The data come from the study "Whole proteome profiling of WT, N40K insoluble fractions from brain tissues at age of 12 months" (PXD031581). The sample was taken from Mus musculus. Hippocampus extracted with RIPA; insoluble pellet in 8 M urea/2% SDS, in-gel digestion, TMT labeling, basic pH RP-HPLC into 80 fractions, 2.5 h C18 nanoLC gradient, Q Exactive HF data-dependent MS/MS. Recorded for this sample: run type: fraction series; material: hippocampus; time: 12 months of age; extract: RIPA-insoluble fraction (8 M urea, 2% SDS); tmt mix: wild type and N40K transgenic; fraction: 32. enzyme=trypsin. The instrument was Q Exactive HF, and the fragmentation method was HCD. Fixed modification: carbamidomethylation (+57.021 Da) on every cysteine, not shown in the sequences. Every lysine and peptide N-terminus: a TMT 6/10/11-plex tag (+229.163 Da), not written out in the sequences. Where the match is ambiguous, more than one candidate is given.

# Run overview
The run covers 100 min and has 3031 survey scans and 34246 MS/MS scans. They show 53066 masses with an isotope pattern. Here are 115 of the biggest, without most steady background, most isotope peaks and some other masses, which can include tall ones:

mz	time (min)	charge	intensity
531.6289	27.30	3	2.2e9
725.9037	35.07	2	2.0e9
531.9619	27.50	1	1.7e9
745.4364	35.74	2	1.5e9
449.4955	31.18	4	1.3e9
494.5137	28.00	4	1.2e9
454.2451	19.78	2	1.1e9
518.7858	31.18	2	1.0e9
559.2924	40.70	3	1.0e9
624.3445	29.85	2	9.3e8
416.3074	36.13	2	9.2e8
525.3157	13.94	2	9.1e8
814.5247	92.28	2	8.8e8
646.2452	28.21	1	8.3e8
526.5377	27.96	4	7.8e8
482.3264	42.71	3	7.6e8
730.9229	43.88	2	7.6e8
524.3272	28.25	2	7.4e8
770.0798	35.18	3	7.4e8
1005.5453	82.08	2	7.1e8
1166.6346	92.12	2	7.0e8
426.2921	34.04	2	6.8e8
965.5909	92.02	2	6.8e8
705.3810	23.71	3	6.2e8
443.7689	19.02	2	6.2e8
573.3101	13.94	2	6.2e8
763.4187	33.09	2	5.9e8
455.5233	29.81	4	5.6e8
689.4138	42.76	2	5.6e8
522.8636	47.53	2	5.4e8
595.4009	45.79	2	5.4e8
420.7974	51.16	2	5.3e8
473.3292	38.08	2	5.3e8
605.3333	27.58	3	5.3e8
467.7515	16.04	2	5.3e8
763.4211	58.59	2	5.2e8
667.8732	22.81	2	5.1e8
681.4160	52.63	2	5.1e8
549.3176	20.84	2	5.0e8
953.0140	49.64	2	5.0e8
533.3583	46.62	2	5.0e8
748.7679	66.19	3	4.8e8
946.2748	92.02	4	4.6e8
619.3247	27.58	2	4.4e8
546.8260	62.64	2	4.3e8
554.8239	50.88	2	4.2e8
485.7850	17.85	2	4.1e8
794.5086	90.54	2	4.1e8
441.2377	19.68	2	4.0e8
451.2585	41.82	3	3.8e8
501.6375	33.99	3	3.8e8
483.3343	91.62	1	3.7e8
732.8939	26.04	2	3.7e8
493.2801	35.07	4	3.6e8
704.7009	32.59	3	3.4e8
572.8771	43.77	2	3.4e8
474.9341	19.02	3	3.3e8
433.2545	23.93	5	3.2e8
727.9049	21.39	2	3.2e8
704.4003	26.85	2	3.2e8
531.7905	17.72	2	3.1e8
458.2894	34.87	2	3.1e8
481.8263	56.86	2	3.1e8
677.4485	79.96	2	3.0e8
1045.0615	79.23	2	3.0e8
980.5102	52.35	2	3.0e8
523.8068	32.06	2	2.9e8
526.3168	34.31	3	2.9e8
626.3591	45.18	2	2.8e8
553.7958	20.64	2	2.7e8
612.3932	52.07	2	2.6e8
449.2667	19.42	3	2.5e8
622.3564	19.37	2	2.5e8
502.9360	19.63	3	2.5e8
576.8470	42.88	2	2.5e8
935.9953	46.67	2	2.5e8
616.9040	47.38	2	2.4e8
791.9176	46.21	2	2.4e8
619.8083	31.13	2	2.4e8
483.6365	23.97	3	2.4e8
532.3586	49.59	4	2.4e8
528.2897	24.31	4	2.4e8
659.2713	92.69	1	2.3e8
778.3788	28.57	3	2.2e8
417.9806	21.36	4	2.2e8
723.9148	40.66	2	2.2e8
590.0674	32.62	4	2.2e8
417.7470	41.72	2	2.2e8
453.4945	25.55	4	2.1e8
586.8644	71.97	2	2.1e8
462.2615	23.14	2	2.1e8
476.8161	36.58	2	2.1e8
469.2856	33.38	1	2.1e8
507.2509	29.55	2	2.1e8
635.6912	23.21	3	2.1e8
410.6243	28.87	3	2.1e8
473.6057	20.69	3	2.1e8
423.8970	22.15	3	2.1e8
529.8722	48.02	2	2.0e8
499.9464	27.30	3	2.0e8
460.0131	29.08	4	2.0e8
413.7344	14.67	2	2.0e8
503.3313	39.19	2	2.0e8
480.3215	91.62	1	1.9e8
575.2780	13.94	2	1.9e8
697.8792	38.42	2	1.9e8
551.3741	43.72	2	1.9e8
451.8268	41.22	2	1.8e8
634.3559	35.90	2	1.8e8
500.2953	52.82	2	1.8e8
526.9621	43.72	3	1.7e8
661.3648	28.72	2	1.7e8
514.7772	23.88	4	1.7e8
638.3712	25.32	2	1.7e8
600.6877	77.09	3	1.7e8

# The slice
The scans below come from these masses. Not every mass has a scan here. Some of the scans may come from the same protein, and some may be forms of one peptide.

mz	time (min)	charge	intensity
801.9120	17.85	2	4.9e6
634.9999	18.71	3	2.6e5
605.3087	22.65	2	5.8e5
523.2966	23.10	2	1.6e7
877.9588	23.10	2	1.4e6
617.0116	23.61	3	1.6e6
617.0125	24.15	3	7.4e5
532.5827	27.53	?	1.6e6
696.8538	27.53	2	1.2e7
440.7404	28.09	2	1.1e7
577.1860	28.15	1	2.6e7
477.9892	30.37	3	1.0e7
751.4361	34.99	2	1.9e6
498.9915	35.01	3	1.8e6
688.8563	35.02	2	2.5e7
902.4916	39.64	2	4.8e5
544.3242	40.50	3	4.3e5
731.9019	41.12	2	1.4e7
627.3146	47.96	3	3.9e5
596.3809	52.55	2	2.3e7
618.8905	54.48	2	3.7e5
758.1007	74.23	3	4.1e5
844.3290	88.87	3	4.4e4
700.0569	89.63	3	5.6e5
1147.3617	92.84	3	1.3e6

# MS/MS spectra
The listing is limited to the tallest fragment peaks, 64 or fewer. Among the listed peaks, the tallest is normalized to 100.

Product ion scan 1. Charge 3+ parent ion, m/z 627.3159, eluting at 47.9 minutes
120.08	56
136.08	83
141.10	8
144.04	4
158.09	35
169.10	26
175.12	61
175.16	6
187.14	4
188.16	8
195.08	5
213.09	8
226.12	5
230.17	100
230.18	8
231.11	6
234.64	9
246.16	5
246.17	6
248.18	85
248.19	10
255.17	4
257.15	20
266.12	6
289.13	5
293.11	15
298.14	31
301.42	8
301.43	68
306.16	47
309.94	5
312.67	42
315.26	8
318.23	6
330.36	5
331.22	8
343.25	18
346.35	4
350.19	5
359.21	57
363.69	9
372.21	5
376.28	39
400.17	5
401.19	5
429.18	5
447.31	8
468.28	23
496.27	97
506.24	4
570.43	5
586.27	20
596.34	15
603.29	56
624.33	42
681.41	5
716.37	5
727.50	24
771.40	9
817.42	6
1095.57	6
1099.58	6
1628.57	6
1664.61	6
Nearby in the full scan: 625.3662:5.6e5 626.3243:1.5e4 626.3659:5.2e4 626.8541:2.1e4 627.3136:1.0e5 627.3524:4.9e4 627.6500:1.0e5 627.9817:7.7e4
Fragment ions:
| m/z | ion |
|---|---|
| 175.12 | y1+ |
| 306.16 | y2+ |
| 506.24 | y4+ |
| 603.29 | y5+ |
| 716.37 | y6+ |
| 817.42 | y7+ |
| 359.21 | b1+ |
| 496.27 | b2+ |
| 624.33 | b3+ |
| 312.67 | b3++ |
| 771.40 | b4+ |
| 158.09 | y1-NH3+ |
| 289.13 | y2-NH3+ |
| 586.27 | y5-NH3+ |
| 331.22 | a1+ |
| 468.28 | a2+ |
| 596.34 | a3+ |
| 141.10 | PA-CO internal |
| 169.10 | PA internal |
| 266.12 | HQ internal |
| 293.11 | YE internal |
| 298.14 | PAE internal |
| 429.18 | PAEM internal |
| 120.08 | immonium F |
| 136.08 | immonium Y |
| 230.17 | whole tag |
Proposed sequence: EHQFYETLPAEMR (99%)
From: Inositol hexakisphosphate kinase 2 (Ip6k2, Q80V72)

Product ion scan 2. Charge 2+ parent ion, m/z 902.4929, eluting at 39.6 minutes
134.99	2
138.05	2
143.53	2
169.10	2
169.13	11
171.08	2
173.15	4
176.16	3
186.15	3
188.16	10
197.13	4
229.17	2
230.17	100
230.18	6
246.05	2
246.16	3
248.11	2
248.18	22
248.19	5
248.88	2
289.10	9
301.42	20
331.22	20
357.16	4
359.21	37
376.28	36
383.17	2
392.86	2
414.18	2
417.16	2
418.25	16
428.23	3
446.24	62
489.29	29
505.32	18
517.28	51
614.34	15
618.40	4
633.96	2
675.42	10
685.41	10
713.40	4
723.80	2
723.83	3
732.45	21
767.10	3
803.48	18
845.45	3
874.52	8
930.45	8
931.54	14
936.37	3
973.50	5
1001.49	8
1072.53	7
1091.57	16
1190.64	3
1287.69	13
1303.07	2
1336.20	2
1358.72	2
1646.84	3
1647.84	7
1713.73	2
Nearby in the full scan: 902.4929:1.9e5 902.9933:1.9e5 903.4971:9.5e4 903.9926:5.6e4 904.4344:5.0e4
Fragment ions:
| m/z | ion |
|---|---|
| 376.28 | y1+ |
| 505.32 | y2+ |
| 618.40 | y3+ |
| 675.42 | y4+ |
| 732.45 | y5+ |
| 803.48 | y6+ |
| 874.52 | y7+ |
| 931.54 | y8+ |
| 1091.57 | y9+ |
| 1190.64 | y10+ |
| 1287.69 | y11+ |
| 1358.72 | y12+ |
| 359.21 | b1+ |
| 446.24 | b2+ |
| 517.28 | b3+ |
| 614.34 | b4+ |
| 713.40 | b5+ |
| 930.45 | b7+ |
| 1001.49 | b8+ |
| 1072.53 | b9+ |
| 428.23 | b2-H2O+ |
| 331.22 | a1+ |
| 418.25 | a2+ |
| 489.29 | a3+ |
| 685.41 | a5+ |
| 973.50 | a8+ |
| 169.10 | AP internal |
| 169.13 | PV-CO internal |
| 197.13 | PV internal |
| 289.10 | CGA internal |
| 357.16 | PVC internal |
| 414.18 | PVCG internal |
| 230.17 | whole tag |
Proposed sequence: ESAPVCGAAGGLEK (99%)
From: Insulin receptor substrate 1 (Irs1, P35569)

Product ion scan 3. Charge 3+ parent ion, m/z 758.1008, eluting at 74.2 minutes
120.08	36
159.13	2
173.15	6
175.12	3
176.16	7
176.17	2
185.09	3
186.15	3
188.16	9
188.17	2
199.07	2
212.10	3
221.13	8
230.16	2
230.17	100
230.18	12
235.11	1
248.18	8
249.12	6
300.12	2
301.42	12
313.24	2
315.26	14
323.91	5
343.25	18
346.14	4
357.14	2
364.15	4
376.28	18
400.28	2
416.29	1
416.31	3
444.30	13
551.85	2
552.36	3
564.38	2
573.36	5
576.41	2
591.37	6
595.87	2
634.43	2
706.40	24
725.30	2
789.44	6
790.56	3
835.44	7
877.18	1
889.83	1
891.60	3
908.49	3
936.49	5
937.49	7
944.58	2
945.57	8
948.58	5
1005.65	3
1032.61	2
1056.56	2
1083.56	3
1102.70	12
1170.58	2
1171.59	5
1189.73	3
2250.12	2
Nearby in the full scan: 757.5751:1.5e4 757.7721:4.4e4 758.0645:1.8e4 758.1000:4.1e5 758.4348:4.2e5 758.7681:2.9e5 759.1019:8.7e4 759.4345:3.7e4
Fragment ions: -
Proposed sequence: no confident match

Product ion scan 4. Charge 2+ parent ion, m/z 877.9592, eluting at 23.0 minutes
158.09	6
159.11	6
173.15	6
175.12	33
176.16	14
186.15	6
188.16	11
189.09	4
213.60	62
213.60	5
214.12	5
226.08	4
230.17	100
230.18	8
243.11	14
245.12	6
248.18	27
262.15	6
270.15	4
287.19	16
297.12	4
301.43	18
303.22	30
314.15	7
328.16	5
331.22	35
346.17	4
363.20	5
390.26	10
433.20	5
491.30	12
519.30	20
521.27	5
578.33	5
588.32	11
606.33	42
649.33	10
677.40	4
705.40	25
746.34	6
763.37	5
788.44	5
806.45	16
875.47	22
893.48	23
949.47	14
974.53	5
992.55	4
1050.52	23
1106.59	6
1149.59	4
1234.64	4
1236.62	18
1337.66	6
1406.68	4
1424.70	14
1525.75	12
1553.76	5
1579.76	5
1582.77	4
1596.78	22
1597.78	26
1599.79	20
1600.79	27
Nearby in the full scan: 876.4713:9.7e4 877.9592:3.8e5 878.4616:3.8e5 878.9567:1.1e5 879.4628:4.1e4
Fragment ions:
| m/z | ion |
|---|---|
| 175.12 | y1+ |
| 262.15 | y2+ |
| 363.20 | y3+ |
| 521.27 | y5+ |
| 649.33 | y6+ |
| 763.37 | y7+ |
| 949.47 | y9+ |
| 1050.52 | y10+ |
| 1149.59 | y11+ |
| 1236.62 | y12+ |
| 1337.66 | y13+ |
| 1424.70 | y14+ |
| 331.22 | b1+ |
| 519.30 | b3+ |
| 606.33 | b4+ |
| 705.40 | b5+ |
| 806.45 | b6+ |
| 893.48 | b7+ |
| 992.55 | b8+ |
| 1106.59 | b9+ |
| 1234.64 | b10+ |
| 158.09 | y1-NH3+ |
| 245.12 | y2-NH3+ |
| 346.17 | y3-NH3+ |
| 433.20 | y4-NH3+ |
| 746.34 | y7-NH3+ |
| 1406.68 | y14-H2O+ |
| 588.32 | b4-H2O+ |
| 788.44 | b6-H2O+ |
| 875.47 | b7-H2O+ |
| 974.53 | b8-H2O+ |
| 303.22 | a1+ |
| 390.26 | a2+ |
| 491.30 | a3+ |
| 578.33 | a4+ |
| 677.40 | a5+ |
| 189.09 | ST internal |
| 214.12 | VN internal |
| 243.11 | NQ internal |
| 314.15 | NQA internal |
| 230.17 | whole tag |
Proposed sequence: TSTSVTSVNQASTSR (99%)
From: Gamma-aminobutyric acid type B receptor subunit 2 (Gabbr2, Q80T41)

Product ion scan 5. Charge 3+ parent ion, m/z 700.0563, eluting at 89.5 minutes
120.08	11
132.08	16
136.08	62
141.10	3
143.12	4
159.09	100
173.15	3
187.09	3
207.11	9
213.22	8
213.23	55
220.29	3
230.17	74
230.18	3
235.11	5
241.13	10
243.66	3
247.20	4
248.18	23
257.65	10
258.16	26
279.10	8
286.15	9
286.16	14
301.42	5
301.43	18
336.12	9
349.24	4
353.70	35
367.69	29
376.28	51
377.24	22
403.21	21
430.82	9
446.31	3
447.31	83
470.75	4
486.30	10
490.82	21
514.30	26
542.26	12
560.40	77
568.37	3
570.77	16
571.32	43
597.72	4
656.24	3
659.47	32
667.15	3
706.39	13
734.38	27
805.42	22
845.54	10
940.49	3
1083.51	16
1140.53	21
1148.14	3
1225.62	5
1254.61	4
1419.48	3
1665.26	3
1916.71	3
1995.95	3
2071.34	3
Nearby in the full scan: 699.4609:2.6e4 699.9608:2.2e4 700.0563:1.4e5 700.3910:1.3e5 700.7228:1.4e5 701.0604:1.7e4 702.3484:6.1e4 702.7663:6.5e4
Fragment ions:
| m/z | ion |
|---|---|
| 376.28 | y1+ |
| 447.31 | y2+ |
| 560.40 | y3+ |
| 659.47 | y4+ |
| 845.54 | y5+ |
| 377.24 | b1+ |
| 514.30 | b2+ |
| 257.65 | b2++ |
| 571.32 | b3+ |
| 286.16 | b3++ |
| 734.38 | b4+ |
| 367.69 | b4++ |
| 805.42 | b5+ |
| 403.21 | b5++ |
| 1083.51 | b7+ |
| 542.26 | b7++ |
| 1140.53 | b8+ |
| 570.77 | b8++ |
| 349.24 | a1+ |
| 486.30 | a2+ |
| 706.39 | a4+ |
| 207.11 | YA-CO internal |
| 235.11 | YA internal |
| 258.16 | WV-CO internal |
| 279.10 | YD internal |
| 286.15 | WV internal |
| 336.12 | YDG internal |
| 120.08 | immonium F |
| 136.08 | immonium Y |
| 159.09 | immonium W |
| 230.17 | whole tag |
Proposed sequence: FHGYAYDGIWVIAK (99%)
From: Gamma-aminobutyric acid type B receptor subunit 2 (Gabbr2, Q80T41)

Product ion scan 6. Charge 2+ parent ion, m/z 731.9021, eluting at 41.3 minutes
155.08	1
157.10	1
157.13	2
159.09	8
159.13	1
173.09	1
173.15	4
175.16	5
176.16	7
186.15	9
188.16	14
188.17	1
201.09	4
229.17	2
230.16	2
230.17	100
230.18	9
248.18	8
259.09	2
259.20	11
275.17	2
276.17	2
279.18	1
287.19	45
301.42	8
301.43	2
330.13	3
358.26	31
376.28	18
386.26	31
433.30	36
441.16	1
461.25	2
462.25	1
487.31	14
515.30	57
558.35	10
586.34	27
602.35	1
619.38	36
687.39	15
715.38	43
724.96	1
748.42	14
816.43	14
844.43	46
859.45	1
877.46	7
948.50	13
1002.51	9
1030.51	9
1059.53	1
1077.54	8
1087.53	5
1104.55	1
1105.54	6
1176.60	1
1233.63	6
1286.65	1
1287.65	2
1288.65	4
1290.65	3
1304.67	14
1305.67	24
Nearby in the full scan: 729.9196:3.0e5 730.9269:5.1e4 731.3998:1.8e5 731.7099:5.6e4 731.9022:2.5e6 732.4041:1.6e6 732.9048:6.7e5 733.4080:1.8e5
Fragment ions:
| m/z | ion |
|---|---|
| 376.28 | y1+ |
| 433.30 | y2+ |
| 619.38 | y3+ |
| 748.42 | y4+ |
| 877.46 | y5+ |
| 948.50 | y6+ |
| 1077.54 | y7+ |
| 1176.60 | y8+ |
| 287.19 | b1+ |
| 386.26 | b2+ |
| 515.30 | b3+ |
| 586.34 | b4+ |
| 715.38 | b5+ |
| 844.43 | b6+ |
| 1030.51 | b7+ |
| 1087.53 | b8+ |
| 602.35 | y3-NH3+ |
| 859.45 | y5-H2O+ |
| 1059.53 | y7-H2O+ |
| 259.20 | a1+ |
| 358.26 | a2+ |
| 487.31 | a3+ |
| 558.35 | a4+ |
| 687.39 | a5+ |
| 816.43 | a6+ |
| 1002.51 | a7+ |
| 173.09 | EA-CO internal |
| 201.09 | EA internal |
| 259.09 | EE internal |
| 330.13 | EAE internal |
| 159.09 | immonium W |
| 230.17 | whole tag |
Proposed sequence: GVEAEEWGK (99%)
From: Dynamin-1-like protein (Dnm1l, Q8K1M6)

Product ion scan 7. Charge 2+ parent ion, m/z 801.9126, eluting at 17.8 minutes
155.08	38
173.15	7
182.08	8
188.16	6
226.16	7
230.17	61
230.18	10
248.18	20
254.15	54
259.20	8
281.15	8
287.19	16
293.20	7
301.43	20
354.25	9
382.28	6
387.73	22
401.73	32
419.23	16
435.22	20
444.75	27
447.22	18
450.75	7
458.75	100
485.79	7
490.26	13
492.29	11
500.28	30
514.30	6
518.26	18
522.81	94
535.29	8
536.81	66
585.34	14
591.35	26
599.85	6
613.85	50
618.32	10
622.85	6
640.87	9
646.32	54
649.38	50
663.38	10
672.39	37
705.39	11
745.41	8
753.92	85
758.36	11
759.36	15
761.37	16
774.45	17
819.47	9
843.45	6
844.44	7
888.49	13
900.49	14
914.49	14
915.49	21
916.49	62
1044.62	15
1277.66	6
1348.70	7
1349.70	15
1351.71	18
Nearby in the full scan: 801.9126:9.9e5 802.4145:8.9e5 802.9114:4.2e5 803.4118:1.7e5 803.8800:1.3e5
Fragment ions:
| m/z | ion |
|---|---|
| 591.35 | y4+ |
| 705.39 | y5+ |
| 287.19 | b1+ |
| 618.32 | b4+ |
| 259.20 | a1+ |
| 230.17 | whole tag |
Proposed sequence: GAMEAHANRLM(+15.99)R via the M+1 peak (30%)
From: Syntabulin (Sybu, Q8BHS8), if the peptide is right

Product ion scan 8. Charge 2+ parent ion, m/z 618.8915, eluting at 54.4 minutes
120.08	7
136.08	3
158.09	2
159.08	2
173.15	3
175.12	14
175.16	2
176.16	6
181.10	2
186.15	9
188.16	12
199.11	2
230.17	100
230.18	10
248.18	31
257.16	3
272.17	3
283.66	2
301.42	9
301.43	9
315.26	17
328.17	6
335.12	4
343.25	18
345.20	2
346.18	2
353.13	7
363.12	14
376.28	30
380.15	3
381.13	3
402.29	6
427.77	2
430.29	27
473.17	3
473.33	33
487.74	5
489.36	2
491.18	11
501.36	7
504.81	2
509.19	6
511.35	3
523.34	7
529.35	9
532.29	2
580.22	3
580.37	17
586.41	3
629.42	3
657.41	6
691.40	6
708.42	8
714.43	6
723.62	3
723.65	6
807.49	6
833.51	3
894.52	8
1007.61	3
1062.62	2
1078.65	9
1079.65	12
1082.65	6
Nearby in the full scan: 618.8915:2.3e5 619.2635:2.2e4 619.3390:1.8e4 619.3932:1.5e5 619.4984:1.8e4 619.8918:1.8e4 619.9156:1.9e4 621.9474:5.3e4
Fragment ions:
| m/z | ion |
|---|---|
| 376.28 | y1+ |
| 523.34 | y2+ |
| 580.37 | y3+ |
| 708.42 | y4+ |
| 807.49 | y5+ |
| 894.52 | y6+ |
| 343.25 | b1+ |
| 430.29 | b2+ |
| 529.35 | b3+ |
| 657.41 | b4+ |
| 714.43 | b5+ |
| 691.40 | y4-NH3+ |
| 511.35 | b3-H2O+ |
| 315.26 | a1+ |
| 402.29 | a2+ |
| 501.36 | a3+ |
| 629.42 | a4+ |
| 120.08 | immonium F |
| 230.17 | whole tag |
Proposed sequence: LSVQGFK (99%)
From: Inositol hexakisphosphate kinase 2 (Ip6k2, Q80V72)

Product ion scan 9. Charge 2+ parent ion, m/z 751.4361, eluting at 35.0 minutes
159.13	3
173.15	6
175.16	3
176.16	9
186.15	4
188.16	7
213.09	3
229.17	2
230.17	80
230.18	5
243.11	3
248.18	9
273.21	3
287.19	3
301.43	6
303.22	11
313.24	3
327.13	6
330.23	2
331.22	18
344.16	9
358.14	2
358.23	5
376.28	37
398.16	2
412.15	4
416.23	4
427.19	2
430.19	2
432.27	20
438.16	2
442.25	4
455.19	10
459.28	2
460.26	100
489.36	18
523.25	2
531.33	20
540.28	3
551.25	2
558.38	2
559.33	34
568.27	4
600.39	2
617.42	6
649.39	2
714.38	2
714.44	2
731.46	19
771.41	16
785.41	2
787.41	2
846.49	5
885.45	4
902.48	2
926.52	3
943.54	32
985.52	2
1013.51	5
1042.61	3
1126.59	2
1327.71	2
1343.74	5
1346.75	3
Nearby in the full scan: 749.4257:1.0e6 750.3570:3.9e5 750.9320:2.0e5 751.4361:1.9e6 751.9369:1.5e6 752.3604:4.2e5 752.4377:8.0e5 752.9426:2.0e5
Fragment ions:
| m/z | ion |
|---|---|
| 376.28 | y1+ |
| 489.36 | y2+ |
| 617.42 | y3+ |
| 731.46 | y4+ |
| 846.49 | y5+ |
| 943.54 | y6+ |
| 1042.61 | y7+ |
| 331.22 | b1+ |
| 460.26 | b2+ |
| 559.33 | b3+ |
| 771.41 | b5+ |
| 885.45 | b6+ |
| 1013.51 | b7+ |
| 1126.59 | b8+ |
| 600.39 | y3-NH3+ |
| 714.44 | y4-NH3+ |
| 926.52 | y6-NH3+ |
| 442.25 | b2-H2O+ |
| 303.22 | a1+ |
| 432.27 | a2+ |
| 531.33 | a3+ |
| 985.52 | a7+ |
| 213.09 | PD internal |
| 243.11 | NQ internal |
| 327.13 | PDN internal |
| 358.14 | DNQ internal |
| 455.19 | PDNQ internal |
| 568.27 | PDNQL internal |
| 230.17 | whole tag |
Proposed sequence: TEVPDNQLK (99%)
From: Protein unc-79 homolog (Unc79, Q0KK59)

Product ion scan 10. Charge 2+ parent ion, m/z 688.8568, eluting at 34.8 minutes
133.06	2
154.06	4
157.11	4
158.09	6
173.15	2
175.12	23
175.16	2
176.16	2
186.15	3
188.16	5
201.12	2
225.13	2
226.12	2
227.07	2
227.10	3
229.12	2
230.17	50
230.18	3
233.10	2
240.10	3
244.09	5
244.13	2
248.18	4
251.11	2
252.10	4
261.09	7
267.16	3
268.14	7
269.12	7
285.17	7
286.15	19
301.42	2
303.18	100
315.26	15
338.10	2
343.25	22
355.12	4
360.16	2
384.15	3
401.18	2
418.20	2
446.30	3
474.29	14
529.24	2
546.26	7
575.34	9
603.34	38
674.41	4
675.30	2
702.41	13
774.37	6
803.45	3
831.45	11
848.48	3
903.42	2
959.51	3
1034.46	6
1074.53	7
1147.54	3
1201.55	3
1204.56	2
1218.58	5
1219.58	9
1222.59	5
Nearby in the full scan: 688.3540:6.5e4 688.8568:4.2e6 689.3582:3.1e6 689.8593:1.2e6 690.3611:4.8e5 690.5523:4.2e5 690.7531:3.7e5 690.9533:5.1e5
Fragment ions:
| m/z | ion |
|---|---|
| 175.12 | y1+ |
| 303.18 | y2+ |
| 418.20 | y3+ |
| 546.26 | y4+ |
| 675.30 | y5+ |
| 774.37 | y6+ |
| 903.42 | y7+ |
| 1034.46 | y8+ |
| 343.25 | b1+ |
| 474.29 | b2+ |
| 603.34 | b3+ |
| 702.41 | b4+ |
| 831.45 | b5+ |
| 959.51 | b6+ |
| 1074.53 | b7+ |
| 157.11 | y1-H2O+ |
| 158.09 | y1-NH3+ |
| 285.17 | y2-H2O+ |
| 286.15 | y2-NH3+ |
| 401.18 | y3-NH3+ |
| 529.24 | y4-NH3+ |
| 315.26 | a1+ |
| 446.30 | a2+ |
| 575.34 | a3+ |
| 674.41 | a4+ |
| 803.45 | a5+ |
| 201.12 | EV-CO internal |
| 229.12 | EV internal |
| 233.10 | ME-CO internal |
| 244.09 | QD internal |
| 261.09 | ME internal |
| 360.16 | MEV internal |
| 230.17 | whole tag |
Proposed sequence: LMEVEQDQR (99%)
From: CaM kinase-like vesicle-associated protein (Camkv, Q3UHL1)

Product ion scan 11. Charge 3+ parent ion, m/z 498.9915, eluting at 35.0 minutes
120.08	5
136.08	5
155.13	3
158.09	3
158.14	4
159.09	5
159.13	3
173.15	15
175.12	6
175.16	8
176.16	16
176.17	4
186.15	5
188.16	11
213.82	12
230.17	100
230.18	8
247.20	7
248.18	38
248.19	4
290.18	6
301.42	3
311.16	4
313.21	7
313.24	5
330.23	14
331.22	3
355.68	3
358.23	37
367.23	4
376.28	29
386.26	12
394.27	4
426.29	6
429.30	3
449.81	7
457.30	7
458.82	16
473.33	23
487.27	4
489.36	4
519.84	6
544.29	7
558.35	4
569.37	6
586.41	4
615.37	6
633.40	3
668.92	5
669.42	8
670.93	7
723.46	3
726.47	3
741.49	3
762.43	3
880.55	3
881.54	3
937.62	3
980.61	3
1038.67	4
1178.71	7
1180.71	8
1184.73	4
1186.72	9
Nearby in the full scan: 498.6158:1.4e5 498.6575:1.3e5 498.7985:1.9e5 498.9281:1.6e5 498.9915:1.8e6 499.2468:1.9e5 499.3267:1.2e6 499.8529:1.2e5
Fragment ions:
| m/z | ion |
|---|---|
| 376.28 | y1+ |
| 937.62 | y4+ |
| 1038.67 | y5+ |
| 519.84 | y5++ |
| 569.37 | y6++ |
| 358.23 | b1+ |
| 457.30 | b2+ |
| 558.35 | b3+ |
| 615.37 | b4+ |
| 762.43 | b5+ |
| 330.23 | a1+ |
| 429.30 | a2+ |
| 120.08 | immonium F |
| 230.17 | whole tag |
Proposed sequence: QVTGFKK (99%)
From: Sorting nexin-18 (Snx18, Q91ZR2)

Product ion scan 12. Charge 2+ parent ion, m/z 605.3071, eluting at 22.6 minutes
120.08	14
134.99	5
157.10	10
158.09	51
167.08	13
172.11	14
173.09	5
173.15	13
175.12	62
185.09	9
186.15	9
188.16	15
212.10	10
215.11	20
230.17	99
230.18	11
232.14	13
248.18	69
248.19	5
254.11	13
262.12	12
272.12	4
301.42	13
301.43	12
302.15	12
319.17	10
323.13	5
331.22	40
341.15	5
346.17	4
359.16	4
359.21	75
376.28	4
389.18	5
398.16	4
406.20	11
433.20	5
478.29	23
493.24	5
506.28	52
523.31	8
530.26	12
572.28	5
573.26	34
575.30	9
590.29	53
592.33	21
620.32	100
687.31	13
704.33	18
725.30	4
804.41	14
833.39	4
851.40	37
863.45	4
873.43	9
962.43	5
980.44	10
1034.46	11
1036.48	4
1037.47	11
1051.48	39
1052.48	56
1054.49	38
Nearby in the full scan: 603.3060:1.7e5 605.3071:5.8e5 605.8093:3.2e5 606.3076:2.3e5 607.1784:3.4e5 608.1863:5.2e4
Fragment ions:
| m/z | ion |
|---|---|
| 175.12 | y1+ |
| 232.14 | y2+ |
| 319.17 | y3+ |
| 406.20 | y4+ |
| 493.24 | y5+ |
| 590.29 | y6+ |
| 704.33 | y7+ |
| 851.40 | y8+ |
| 359.21 | b1+ |
| 506.28 | b2+ |
| 620.32 | b3+ |
| 804.41 | b5+ |
| 158.09 | y1-NH3+ |
| 215.11 | y2-NH3+ |
| 302.15 | y3-NH3+ |
| 389.18 | y4-NH3+ |
| 572.28 | y6-H2O+ |
| 573.26 | y6-NH3+ |
| 687.31 | y7-NH3+ |
| 833.39 | y8-H2O+ |
| 873.43 | b6-H2O+ |
| 331.22 | a1+ |
| 478.29 | a2+ |
| 592.33 | a3+ |
| 157.10 | PS-CO internal |
| 167.08 | PS-H2O internal |
| 185.09 | PS internal |
| 212.10 | NP internal |
| 254.11 | PSS-H2O internal |
| 262.12 | FN internal |
| 272.12 | PSS internal |
| 359.16 | PSSS internal |
| 120.08 | immonium F |
| 230.17 | whole tag |
Proposed sequence: EFNPSSSGR (99%)
From: Syntabulin (Sybu, Q8BHS8)

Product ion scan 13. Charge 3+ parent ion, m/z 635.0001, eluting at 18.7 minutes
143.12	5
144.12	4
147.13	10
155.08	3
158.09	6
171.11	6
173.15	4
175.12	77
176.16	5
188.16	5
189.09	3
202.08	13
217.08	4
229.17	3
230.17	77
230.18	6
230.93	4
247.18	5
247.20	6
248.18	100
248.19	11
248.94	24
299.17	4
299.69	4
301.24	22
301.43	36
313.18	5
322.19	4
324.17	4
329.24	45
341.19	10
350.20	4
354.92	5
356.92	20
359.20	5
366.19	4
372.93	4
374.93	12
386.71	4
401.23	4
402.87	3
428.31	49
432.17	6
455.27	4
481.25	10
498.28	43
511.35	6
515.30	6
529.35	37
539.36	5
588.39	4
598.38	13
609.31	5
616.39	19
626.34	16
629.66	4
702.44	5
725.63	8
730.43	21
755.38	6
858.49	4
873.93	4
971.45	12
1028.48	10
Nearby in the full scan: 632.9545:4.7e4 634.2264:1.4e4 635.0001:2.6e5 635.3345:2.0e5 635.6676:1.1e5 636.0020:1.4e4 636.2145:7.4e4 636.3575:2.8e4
Fragment ions:
| m/z | ion |
|---|---|
| 175.12 | y1+ |
| 515.30 | y4+ |
| 322.19 | y5++ |
| 386.71 | y6++ |
| 329.24 | b1+ |
| 428.31 | b2+ |
| 529.35 | b3+ |
| 616.39 | b4+ |
| 730.43 | b5+ |
| 858.49 | b6+ |
| 158.09 | y1-NH3+ |
| 401.23 | y3-NH3+ |
| 498.28 | y4-NH3+ |
| 626.34 | y5-NH3+ |
| 313.18 | y5-H2O++ |
| 755.38 | y6-NH3+ |
| 971.45 | y8-NH3+ |
| 1028.48 | y9-NH3+ |
| 511.35 | b3-H2O+ |
| 598.38 | b4-H2O+ |
| 301.24 | a1+ |
| 588.39 | a4+ |
| 702.44 | a5+ |
| 189.09 | TS internal |
| 202.08 | SN internal |
| 217.08 | SE internal |
| 341.19 | PSR internal |
| 230.17 | whole tag |
Proposed sequence: VVTSNQGSEEQPSRR (99%)
From: Zinc finger FYVE domain-containing protein 26 (Zfyve26, Q5DU37)

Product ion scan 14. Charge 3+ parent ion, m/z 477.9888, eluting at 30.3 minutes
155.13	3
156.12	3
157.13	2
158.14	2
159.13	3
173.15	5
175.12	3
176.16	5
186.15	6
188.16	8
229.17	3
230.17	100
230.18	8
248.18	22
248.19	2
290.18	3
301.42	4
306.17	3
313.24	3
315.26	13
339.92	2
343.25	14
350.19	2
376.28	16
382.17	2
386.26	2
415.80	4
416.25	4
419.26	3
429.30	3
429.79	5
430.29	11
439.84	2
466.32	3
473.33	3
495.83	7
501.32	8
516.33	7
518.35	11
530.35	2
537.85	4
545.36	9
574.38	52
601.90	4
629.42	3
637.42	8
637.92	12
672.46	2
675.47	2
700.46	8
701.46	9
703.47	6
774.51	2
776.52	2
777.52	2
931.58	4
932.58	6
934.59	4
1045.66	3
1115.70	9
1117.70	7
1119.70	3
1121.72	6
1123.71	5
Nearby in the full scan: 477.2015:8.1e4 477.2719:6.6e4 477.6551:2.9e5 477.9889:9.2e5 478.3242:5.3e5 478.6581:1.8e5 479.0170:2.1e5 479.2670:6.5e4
Fragment ions:
| m/z | ion |
|---|---|
| 376.28 | y1+ |
| 574.38 | y3+ |
| 466.32 | y4++ |
| 545.36 | y6++ |
| 343.25 | b1+ |
| 430.29 | b2+ |
| 501.32 | b3+ |
| 429.79 | b4++ |
| 315.26 | a1+ |
| 473.33 | a3+ |
| 516.33 | SAK internal |
| 230.17 | whole tag |
Proposed sequence: ISAKPTK (98%)
From: Regulator of G-protein signaling 14 (Rgs14, P97492)

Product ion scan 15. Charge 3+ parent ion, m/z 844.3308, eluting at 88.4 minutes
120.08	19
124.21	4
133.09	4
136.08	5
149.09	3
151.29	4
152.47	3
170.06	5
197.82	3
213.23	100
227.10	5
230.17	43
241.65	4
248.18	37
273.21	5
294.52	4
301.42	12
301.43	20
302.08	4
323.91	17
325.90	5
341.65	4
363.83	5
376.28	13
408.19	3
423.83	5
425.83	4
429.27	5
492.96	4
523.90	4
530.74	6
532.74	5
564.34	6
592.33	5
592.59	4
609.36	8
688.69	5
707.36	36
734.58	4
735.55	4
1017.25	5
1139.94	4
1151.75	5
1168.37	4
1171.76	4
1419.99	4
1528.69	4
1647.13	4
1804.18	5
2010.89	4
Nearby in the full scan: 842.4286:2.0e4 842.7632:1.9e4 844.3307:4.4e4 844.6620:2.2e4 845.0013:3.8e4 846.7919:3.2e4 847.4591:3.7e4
Fragment ions: -
Proposed sequence: no peptide assigned

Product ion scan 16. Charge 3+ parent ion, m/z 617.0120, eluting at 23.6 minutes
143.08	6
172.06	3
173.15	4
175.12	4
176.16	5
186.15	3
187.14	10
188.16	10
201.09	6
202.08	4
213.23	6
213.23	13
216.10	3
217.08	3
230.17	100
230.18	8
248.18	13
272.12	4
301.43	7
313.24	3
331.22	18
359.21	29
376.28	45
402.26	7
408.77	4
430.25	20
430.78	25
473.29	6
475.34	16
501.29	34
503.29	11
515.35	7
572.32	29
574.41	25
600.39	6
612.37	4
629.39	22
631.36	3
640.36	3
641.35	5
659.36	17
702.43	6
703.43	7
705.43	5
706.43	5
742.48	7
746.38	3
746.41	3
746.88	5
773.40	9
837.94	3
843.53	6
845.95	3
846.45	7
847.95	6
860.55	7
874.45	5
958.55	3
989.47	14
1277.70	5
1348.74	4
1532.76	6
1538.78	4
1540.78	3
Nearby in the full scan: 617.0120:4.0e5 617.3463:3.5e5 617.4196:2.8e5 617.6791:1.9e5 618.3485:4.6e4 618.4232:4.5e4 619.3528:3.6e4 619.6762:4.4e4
Fragment ions:
| m/z | ion |
|---|---|
| 376.28 | y1+ |
| 860.55 | y5+ |
| 430.78 | y5++ |
| 1277.70 | y9+ |
| 1348.74 | y10+ |
| 359.21 | b1+ |
| 430.25 | b2+ |
| 501.29 | b3+ |
| 572.32 | b4+ |
| 659.36 | b5+ |
| 773.40 | b6+ |
| 874.45 | b7+ |
| 989.47 | b8+ |
| 515.35 | y2-NH3+ |
| 629.39 | y3-NH3+ |
| 742.48 | y4-NH3+ |
| 843.53 | y5-NH3+ |
| 958.55 | y6-NH3+ |
| 641.35 | b5-H2O+ |
| 331.22 | a1+ |
| 402.26 | a2+ |
| 473.29 | a3+ |
| 631.36 | a5+ |
| 846.45 | a7+ |
| 143.08 | AA internal |
| 202.08 | SN internal |
| 216.10 | NT internal |
| 217.08 | TN(+0.98) internal |
| 230.17 | whole tag |
Proposed sequence: EAAASNTN(+0.98)TLNRK (99%)
From: Voltage-dependent calcium channel gamma-8 subunit (Cacng8, Q8VHW2)

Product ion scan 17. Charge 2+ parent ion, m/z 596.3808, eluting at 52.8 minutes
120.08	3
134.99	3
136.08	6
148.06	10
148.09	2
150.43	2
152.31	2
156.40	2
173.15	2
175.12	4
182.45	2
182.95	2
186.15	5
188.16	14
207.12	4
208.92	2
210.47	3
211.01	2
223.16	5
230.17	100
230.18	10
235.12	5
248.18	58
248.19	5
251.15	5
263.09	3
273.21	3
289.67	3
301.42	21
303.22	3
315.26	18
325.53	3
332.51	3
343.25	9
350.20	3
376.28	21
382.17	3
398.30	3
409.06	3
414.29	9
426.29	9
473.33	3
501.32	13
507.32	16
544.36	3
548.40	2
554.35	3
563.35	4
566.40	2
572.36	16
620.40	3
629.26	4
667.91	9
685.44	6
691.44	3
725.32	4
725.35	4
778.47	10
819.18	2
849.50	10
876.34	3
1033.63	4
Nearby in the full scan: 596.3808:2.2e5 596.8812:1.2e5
Fragment ions:
| m/z | ion |
|---|---|
| 376.28 | y1+ |
| 507.32 | y2+ |
| 620.40 | y3+ |
| 691.44 | y4+ |
| 778.47 | y5+ |
| 849.50 | y6+ |
| 343.25 | b1+ |
| 414.29 | b2+ |
| 501.32 | b3+ |
| 572.36 | b4+ |
| 685.44 | b5+ |
| 554.35 | b4-H2O+ |
| 315.26 | a1+ |
| 473.33 | a3+ |
| 544.36 | a4+ |
| 230.17 | whole tag |
Proposed sequence: IASAIMK (99%)
From: Fumarate hydratase, mitochondrial (Fh, P97807)

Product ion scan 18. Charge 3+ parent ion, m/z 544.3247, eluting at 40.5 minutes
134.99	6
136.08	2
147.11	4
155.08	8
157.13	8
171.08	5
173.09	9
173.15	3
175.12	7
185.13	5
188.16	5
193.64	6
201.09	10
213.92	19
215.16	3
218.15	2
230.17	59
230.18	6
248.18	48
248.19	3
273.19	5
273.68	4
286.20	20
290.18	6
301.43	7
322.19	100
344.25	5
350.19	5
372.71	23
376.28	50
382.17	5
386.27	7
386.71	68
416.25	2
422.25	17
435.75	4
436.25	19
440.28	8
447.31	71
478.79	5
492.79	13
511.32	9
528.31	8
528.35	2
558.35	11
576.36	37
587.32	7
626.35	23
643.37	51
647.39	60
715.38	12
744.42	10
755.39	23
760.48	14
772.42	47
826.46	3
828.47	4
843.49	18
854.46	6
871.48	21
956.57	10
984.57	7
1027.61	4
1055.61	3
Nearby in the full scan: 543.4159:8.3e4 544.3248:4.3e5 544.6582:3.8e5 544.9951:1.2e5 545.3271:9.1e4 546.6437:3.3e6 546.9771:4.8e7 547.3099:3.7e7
Fragment ions:
| m/z | ion |
|---|---|
| 376.28 | y1+ |
| 447.31 | y2+ |
| 576.36 | y3+ |
| 647.39 | y4+ |
| 760.48 | y5+ |
| 386.27 | b1+ |
| 193.64 | b1++ |
| 528.35 | b3+ |
| 643.37 | b4+ |
| 322.19 | b4++ |
| 772.42 | b5+ |
| 386.71 | b5++ |
| 871.48 | b6+ |
| 436.25 | b6++ |
| 984.57 | b7+ |
| 492.79 | b7++ |
| 1055.61 | b8+ |
| 528.31 | b8++ |
| 558.35 | y3-H2O+ |
| 440.28 | b2-NH3+ |
| 511.32 | b3-NH3+ |
| 626.35 | b4-NH3+ |
| 755.39 | b5-NH3+ |
| 854.46 | b6-NH3+ |
| 744.42 | a5+ |
| 843.49 | a6+ |
| 956.57 | a7+ |
| 1027.61 | a8+ |
| 157.13 | LA-CO internal |
| 173.09 | AE-CO internal |
| 185.13 | LA internal |
| 201.09 | AE internal |
| 230.17 | whole tag |
Proposed sequence: RAADEVLAEAK (99%)
From: Parafibromin (Cdc73, Q8JZM7)

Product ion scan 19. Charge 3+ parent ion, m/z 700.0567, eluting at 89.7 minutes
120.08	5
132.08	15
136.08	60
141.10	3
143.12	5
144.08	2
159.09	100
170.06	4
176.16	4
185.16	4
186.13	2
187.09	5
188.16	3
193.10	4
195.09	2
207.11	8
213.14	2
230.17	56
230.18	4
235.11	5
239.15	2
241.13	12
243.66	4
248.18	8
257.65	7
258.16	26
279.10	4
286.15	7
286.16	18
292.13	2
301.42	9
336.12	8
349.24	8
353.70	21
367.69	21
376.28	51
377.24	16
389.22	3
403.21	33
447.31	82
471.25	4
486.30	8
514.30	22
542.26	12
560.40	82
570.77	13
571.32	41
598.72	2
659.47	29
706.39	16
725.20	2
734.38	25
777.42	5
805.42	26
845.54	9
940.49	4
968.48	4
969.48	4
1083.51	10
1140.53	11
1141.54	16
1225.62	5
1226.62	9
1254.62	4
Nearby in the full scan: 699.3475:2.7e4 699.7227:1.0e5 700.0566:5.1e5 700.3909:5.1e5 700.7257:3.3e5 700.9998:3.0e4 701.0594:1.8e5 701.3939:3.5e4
The same precursor as scan 5 and at about the same time. Recurring here: scan 5's b7++, b8+, b8++, y1+, y2+, y3+, y4+ and y5+.
Fragment ions:
| m/z | ion |
|---|---|
| 376.28 | y1+ |
| 447.31 | y2+ |
| 560.40 | y3+ |
| 659.47 | y4+ |
| 845.54 | y5+ |
| 377.24 | b1+ |
| 514.30 | b2+ |
| 257.65 | b2++ |
| 571.32 | b3+ |
| 286.16 | b3++ |
| 734.38 | b4+ |
| 367.69 | b4++ |
| 805.42 | b5+ |
| 403.21 | b5++ |
| 968.48 | b6+ |
| 1083.51 | b7+ |
| 542.26 | b7++ |
| 1140.53 | b8+ |
| 570.77 | b8++ |
| 349.24 | a1+ |
| 486.30 | a2+ |
| 706.39 | a4+ |
| 777.42 | a5+ |
| 940.49 | a6+ |
| 195.09 | HG internal |
| 207.11 | YA-CO internal |
| 235.11 | YA internal |
| 258.16 | WV-CO internal |
| 279.10 | YD internal |
| 286.15 | WV internal |
| 292.13 | GYA internal |
| 336.12 | YDG internal |
| 120.08 | immonium F |
| 136.08 | immonium Y |
| 159.09 | immonium W |
| 230.17 | whole tag |
| 969.48 | b6+ isotope |
Proposed sequence: FHGYAYDGIWVIAK (99%)
From: Gamma-aminobutyric acid type B receptor subunit 2 (Gabbr2, Q80T41)

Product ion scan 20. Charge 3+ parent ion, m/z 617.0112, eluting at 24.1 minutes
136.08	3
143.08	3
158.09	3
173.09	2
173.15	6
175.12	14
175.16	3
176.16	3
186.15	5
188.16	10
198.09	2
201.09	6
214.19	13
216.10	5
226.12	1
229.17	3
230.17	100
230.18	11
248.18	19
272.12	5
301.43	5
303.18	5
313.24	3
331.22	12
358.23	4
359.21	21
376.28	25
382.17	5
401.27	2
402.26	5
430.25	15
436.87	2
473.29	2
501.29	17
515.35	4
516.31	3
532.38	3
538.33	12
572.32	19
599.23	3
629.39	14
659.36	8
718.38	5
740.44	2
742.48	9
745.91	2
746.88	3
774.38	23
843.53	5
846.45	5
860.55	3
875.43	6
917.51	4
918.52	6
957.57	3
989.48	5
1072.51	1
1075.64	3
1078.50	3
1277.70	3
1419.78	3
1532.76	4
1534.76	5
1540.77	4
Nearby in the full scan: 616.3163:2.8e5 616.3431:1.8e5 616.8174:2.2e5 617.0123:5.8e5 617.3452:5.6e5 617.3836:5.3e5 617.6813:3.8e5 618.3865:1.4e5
Same precursor as scan 16. A modification may sit on another residue here, which would move the fragments between the two sites. Recurring here: scan 16's b2+, b3+, b4+, b5+, b8+, y1+, y5+ and y9+.
Fragment ions:
| m/z | ion |
|---|---|
| 376.28 | y1+ |
| 532.38 | y2+ |
| 860.55 | y5+ |
| 1075.64 | y7+ |
| 538.33 | y7++ |
| 1277.70 | y9+ |
| 1419.78 | y11+ |
| 745.91 | y12++ |
| 359.21 | b1+ |
| 430.25 | b2+ |
| 501.29 | b3+ |
| 572.32 | b4+ |
| 659.36 | b5+ |
| 774.38 | b6+ |
| 875.43 | b7+ |
| 989.48 | b8+ |
| 515.35 | y2-NH3+ |
| 629.39 | y3-NH3+ |
| 742.48 | y4-NH3+ |
| 843.53 | y5-NH3+ |
| 957.57 | y6-NH3+ |
| 1072.51 | b9-H2O+ |
| 331.22 | a1+ |
| 402.26 | a2+ |
| 473.29 | a3+ |
| 143.08 | AA internal |
| 198.09 | TN-H2O internal |
| 216.10 | TN internal |
| 230.17 | whole tag |
Proposed sequence: EAAASN(+0.98)TNTLNRK (99%)
From: Voltage-dependent calcium channel gamma-8 subunit (Cacng8, Q8VHW2)

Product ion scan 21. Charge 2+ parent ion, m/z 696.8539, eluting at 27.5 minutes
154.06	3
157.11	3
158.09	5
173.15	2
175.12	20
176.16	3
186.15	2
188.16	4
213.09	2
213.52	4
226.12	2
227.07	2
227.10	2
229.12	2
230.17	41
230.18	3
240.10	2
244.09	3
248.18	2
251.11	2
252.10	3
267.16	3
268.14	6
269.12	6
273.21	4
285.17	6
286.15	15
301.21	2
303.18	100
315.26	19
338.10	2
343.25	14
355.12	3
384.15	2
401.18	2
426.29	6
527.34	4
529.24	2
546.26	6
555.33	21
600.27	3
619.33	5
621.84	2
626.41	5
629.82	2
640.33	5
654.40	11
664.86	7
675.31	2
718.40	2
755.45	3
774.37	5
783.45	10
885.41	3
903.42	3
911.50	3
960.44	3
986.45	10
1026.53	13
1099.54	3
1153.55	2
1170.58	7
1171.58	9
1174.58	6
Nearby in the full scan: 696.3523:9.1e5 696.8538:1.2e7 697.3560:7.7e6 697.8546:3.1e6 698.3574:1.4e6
Compared with scan 10, this peptide measures about 15.99 Da heavier. Shared peaks include scan 10's b1+, y1+, y2+, y4+, y5+, y6+ and y7+. Shifted by that mass: scan 10's b3+ to 619.33, b4+ to 718.40.
Fragment ions:
| m/z | ion |
|---|---|
| 175.12 | y1+ |
| 303.18 | y2+ |
| 546.26 | y4+ |
| 675.31 | y5+ |
| 774.37 | y6+ |
| 903.42 | y7+ |
| 343.25 | b1+ |
| 619.33 | b3+ |
| 718.40 | b4+ |
| 157.11 | y1-H2O+ |
| 158.09 | y1-NH3+ |
| 285.17 | y2-H2O+ |
| 286.15 | y2-NH3+ |
| 401.18 | y3-NH3+ |
| 529.24 | y4-NH3+ |
| 885.41 | y7-H2O+ |
| 986.45 | y8-CH4SO+ |
| 426.29 | b2-CH4SO+ |
| 555.33 | b3-CH4SO+ |
| 654.40 | b4-CH4SO+ |
| 783.45 | b5-CH4SO+ |
| 911.50 | b6-CH4SO+ |
| 1026.53 | b7-CH4SO+ |
| 315.26 | a1+ |
| 664.86 | precursor-CH4SO++ |
| 229.12 | EV internal |
| 244.09 | QD internal |
| 230.17 | whole tag |
Proposed sequence: LM(+15.99)EVEQDQR (99%)
From: CaM kinase-like vesicle-associated protein (Camkv, Q3UHL1)

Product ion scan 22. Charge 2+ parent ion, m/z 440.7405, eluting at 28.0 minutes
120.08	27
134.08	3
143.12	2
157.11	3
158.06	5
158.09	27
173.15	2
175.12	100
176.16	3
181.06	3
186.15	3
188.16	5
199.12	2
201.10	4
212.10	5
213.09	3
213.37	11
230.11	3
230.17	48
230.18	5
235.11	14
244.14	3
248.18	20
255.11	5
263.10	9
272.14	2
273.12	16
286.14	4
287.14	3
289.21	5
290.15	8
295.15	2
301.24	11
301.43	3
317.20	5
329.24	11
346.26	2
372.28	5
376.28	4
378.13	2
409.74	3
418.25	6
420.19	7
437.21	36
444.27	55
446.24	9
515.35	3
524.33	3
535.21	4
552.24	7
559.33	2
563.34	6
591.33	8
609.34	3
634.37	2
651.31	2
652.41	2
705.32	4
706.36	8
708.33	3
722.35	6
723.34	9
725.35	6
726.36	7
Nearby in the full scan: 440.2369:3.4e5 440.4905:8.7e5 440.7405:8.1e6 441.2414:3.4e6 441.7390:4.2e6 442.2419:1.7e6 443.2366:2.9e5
Fragment ions: -
Proposed sequence: not identified

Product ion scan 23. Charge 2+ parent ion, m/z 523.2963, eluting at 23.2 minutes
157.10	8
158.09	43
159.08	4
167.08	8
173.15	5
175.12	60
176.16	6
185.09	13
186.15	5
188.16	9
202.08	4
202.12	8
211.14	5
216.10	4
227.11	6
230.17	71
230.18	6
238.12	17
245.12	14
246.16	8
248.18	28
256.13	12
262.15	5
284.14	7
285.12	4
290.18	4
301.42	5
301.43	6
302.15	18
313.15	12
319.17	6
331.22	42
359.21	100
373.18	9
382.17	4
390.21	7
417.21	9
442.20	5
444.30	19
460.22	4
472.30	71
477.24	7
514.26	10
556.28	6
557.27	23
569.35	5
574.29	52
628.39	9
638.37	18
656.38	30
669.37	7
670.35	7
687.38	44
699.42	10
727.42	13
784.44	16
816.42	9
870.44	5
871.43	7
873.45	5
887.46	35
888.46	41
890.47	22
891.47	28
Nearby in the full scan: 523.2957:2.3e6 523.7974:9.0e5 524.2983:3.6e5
Fragment ions:
| m/z | ion |
|---|---|
| 175.12 | y1+ |
| 262.15 | y2+ |
| 319.17 | y3+ |
| 390.21 | y4+ |
| 477.24 | y5+ |
| 574.29 | y6+ |
| 687.38 | y7+ |
| 359.21 | b1+ |
| 472.30 | b2+ |
| 569.35 | b3+ |
| 656.38 | b4+ |
| 727.42 | b5+ |
| 784.44 | b6+ |
| 158.09 | y1-NH3+ |
| 245.12 | y2-NH3+ |
| 302.15 | y3-NH3+ |
| 373.18 | y4-NH3+ |
| 460.22 | y5-NH3+ |
| 556.28 | y6-H2O+ |
| 557.27 | y6-NH3+ |
| 669.37 | y7-H2O+ |
| 670.35 | y7-NH3+ |
| 638.37 | b4-H2O+ |
| 331.22 | a1+ |
| 444.30 | a2+ |
| 628.39 | a4+ |
| 699.42 | a5+ |
| 157.10 | PS-CO internal |
| 159.08 | SA internal |
| 167.08 | PS-H2O internal |
| 185.09 | PS internal |
| 211.14 | LP internal |
| 216.10 | SAG internal |
| 238.12 | PSA-H2O internal |
| 256.13 | PSA internal |
| 313.15 | PSAG internal |
| 230.17 | whole tag |
Proposed sequence: ELPSAGSR (99%)
From: Dynamin-1-like protein (Dnm1l, Q8K1M6)

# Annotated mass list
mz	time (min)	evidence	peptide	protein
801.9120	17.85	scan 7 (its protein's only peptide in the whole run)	GAMEAHANRLM(+15.99)R via the M+1 peak (only a guess)	Sybu, if the peptide is right (rests on one peptide)
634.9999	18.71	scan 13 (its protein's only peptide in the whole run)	VVTSNQGSEEQPSRR	Zfyve26 (rests on one peptide)
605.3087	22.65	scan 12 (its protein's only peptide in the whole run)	EFNPSSSGR	Sybu (rests on one peptide)
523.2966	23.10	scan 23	ELPSAGSR	Dnm1l
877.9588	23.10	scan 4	TSTSVTSVNQASTSR	Gabbr2
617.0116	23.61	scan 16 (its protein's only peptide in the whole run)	EAAASNTN(+0.98)TLNRK	Cacng8 (rests on one peptide)
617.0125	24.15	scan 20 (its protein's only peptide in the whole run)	EAAASN(+0.98)TNTLNRK	Cacng8 (rests on one peptide)
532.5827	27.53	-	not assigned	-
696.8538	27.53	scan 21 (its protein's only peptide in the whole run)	LM(+15.99)EVEQDQR	Camkv (rests on one peptide)
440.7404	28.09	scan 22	not assigned	-
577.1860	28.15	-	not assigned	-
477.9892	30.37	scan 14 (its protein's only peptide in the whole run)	ISAKPTK	Rgs14 (rests on one peptide)
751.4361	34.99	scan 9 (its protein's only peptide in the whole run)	TEVPDNQLK	Unc79 (rests on one peptide)
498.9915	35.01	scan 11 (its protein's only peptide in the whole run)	QVTGFKK	Snx18 (rests on one peptide)
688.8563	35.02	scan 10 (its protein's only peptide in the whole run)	LMEVEQDQR	Camkv (rests on one peptide)
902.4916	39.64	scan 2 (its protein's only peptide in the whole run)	ESAPVCGAAGGLEK	Irs1 (rests on one peptide)
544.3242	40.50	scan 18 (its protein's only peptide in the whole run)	RAADEVLAEAK	Cdc73 (rests on one peptide)
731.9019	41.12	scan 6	GVEAEEWGK	Dnm1l
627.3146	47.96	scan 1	EHQFYETLPAEMR	Ip6k2
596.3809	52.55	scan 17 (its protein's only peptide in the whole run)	IASAIMK	Fh (rests on one peptide)
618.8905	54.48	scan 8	LSVQGFK	Ip6k2
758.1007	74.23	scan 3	not assigned	-
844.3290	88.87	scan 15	not assigned	-
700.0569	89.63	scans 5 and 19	FHGYAYDGIWVIAK	Gabbr2
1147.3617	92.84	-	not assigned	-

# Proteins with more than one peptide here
- Scans 1 and 8: 2 peptides of Inositol hexakisphosphate kinase 2 (Ip6k2, Q80V72). These scans cover residues 48-60 and 302-308 of its 448 residues.
- Scans 4, 5 and 19: 2 peptides of Gamma-aminobutyric acid type B receptor subunit 2 (Gabbr2, Q80T41). These scans cover residues 353-366 and 772-786 of its 940 residues.
- Scans 6 and 23: 2 peptides of Dynamin-1-like protein (Dnm1l, Q8K1M6). These scans cover residues 84-92 and 523-530 of its 736 residues.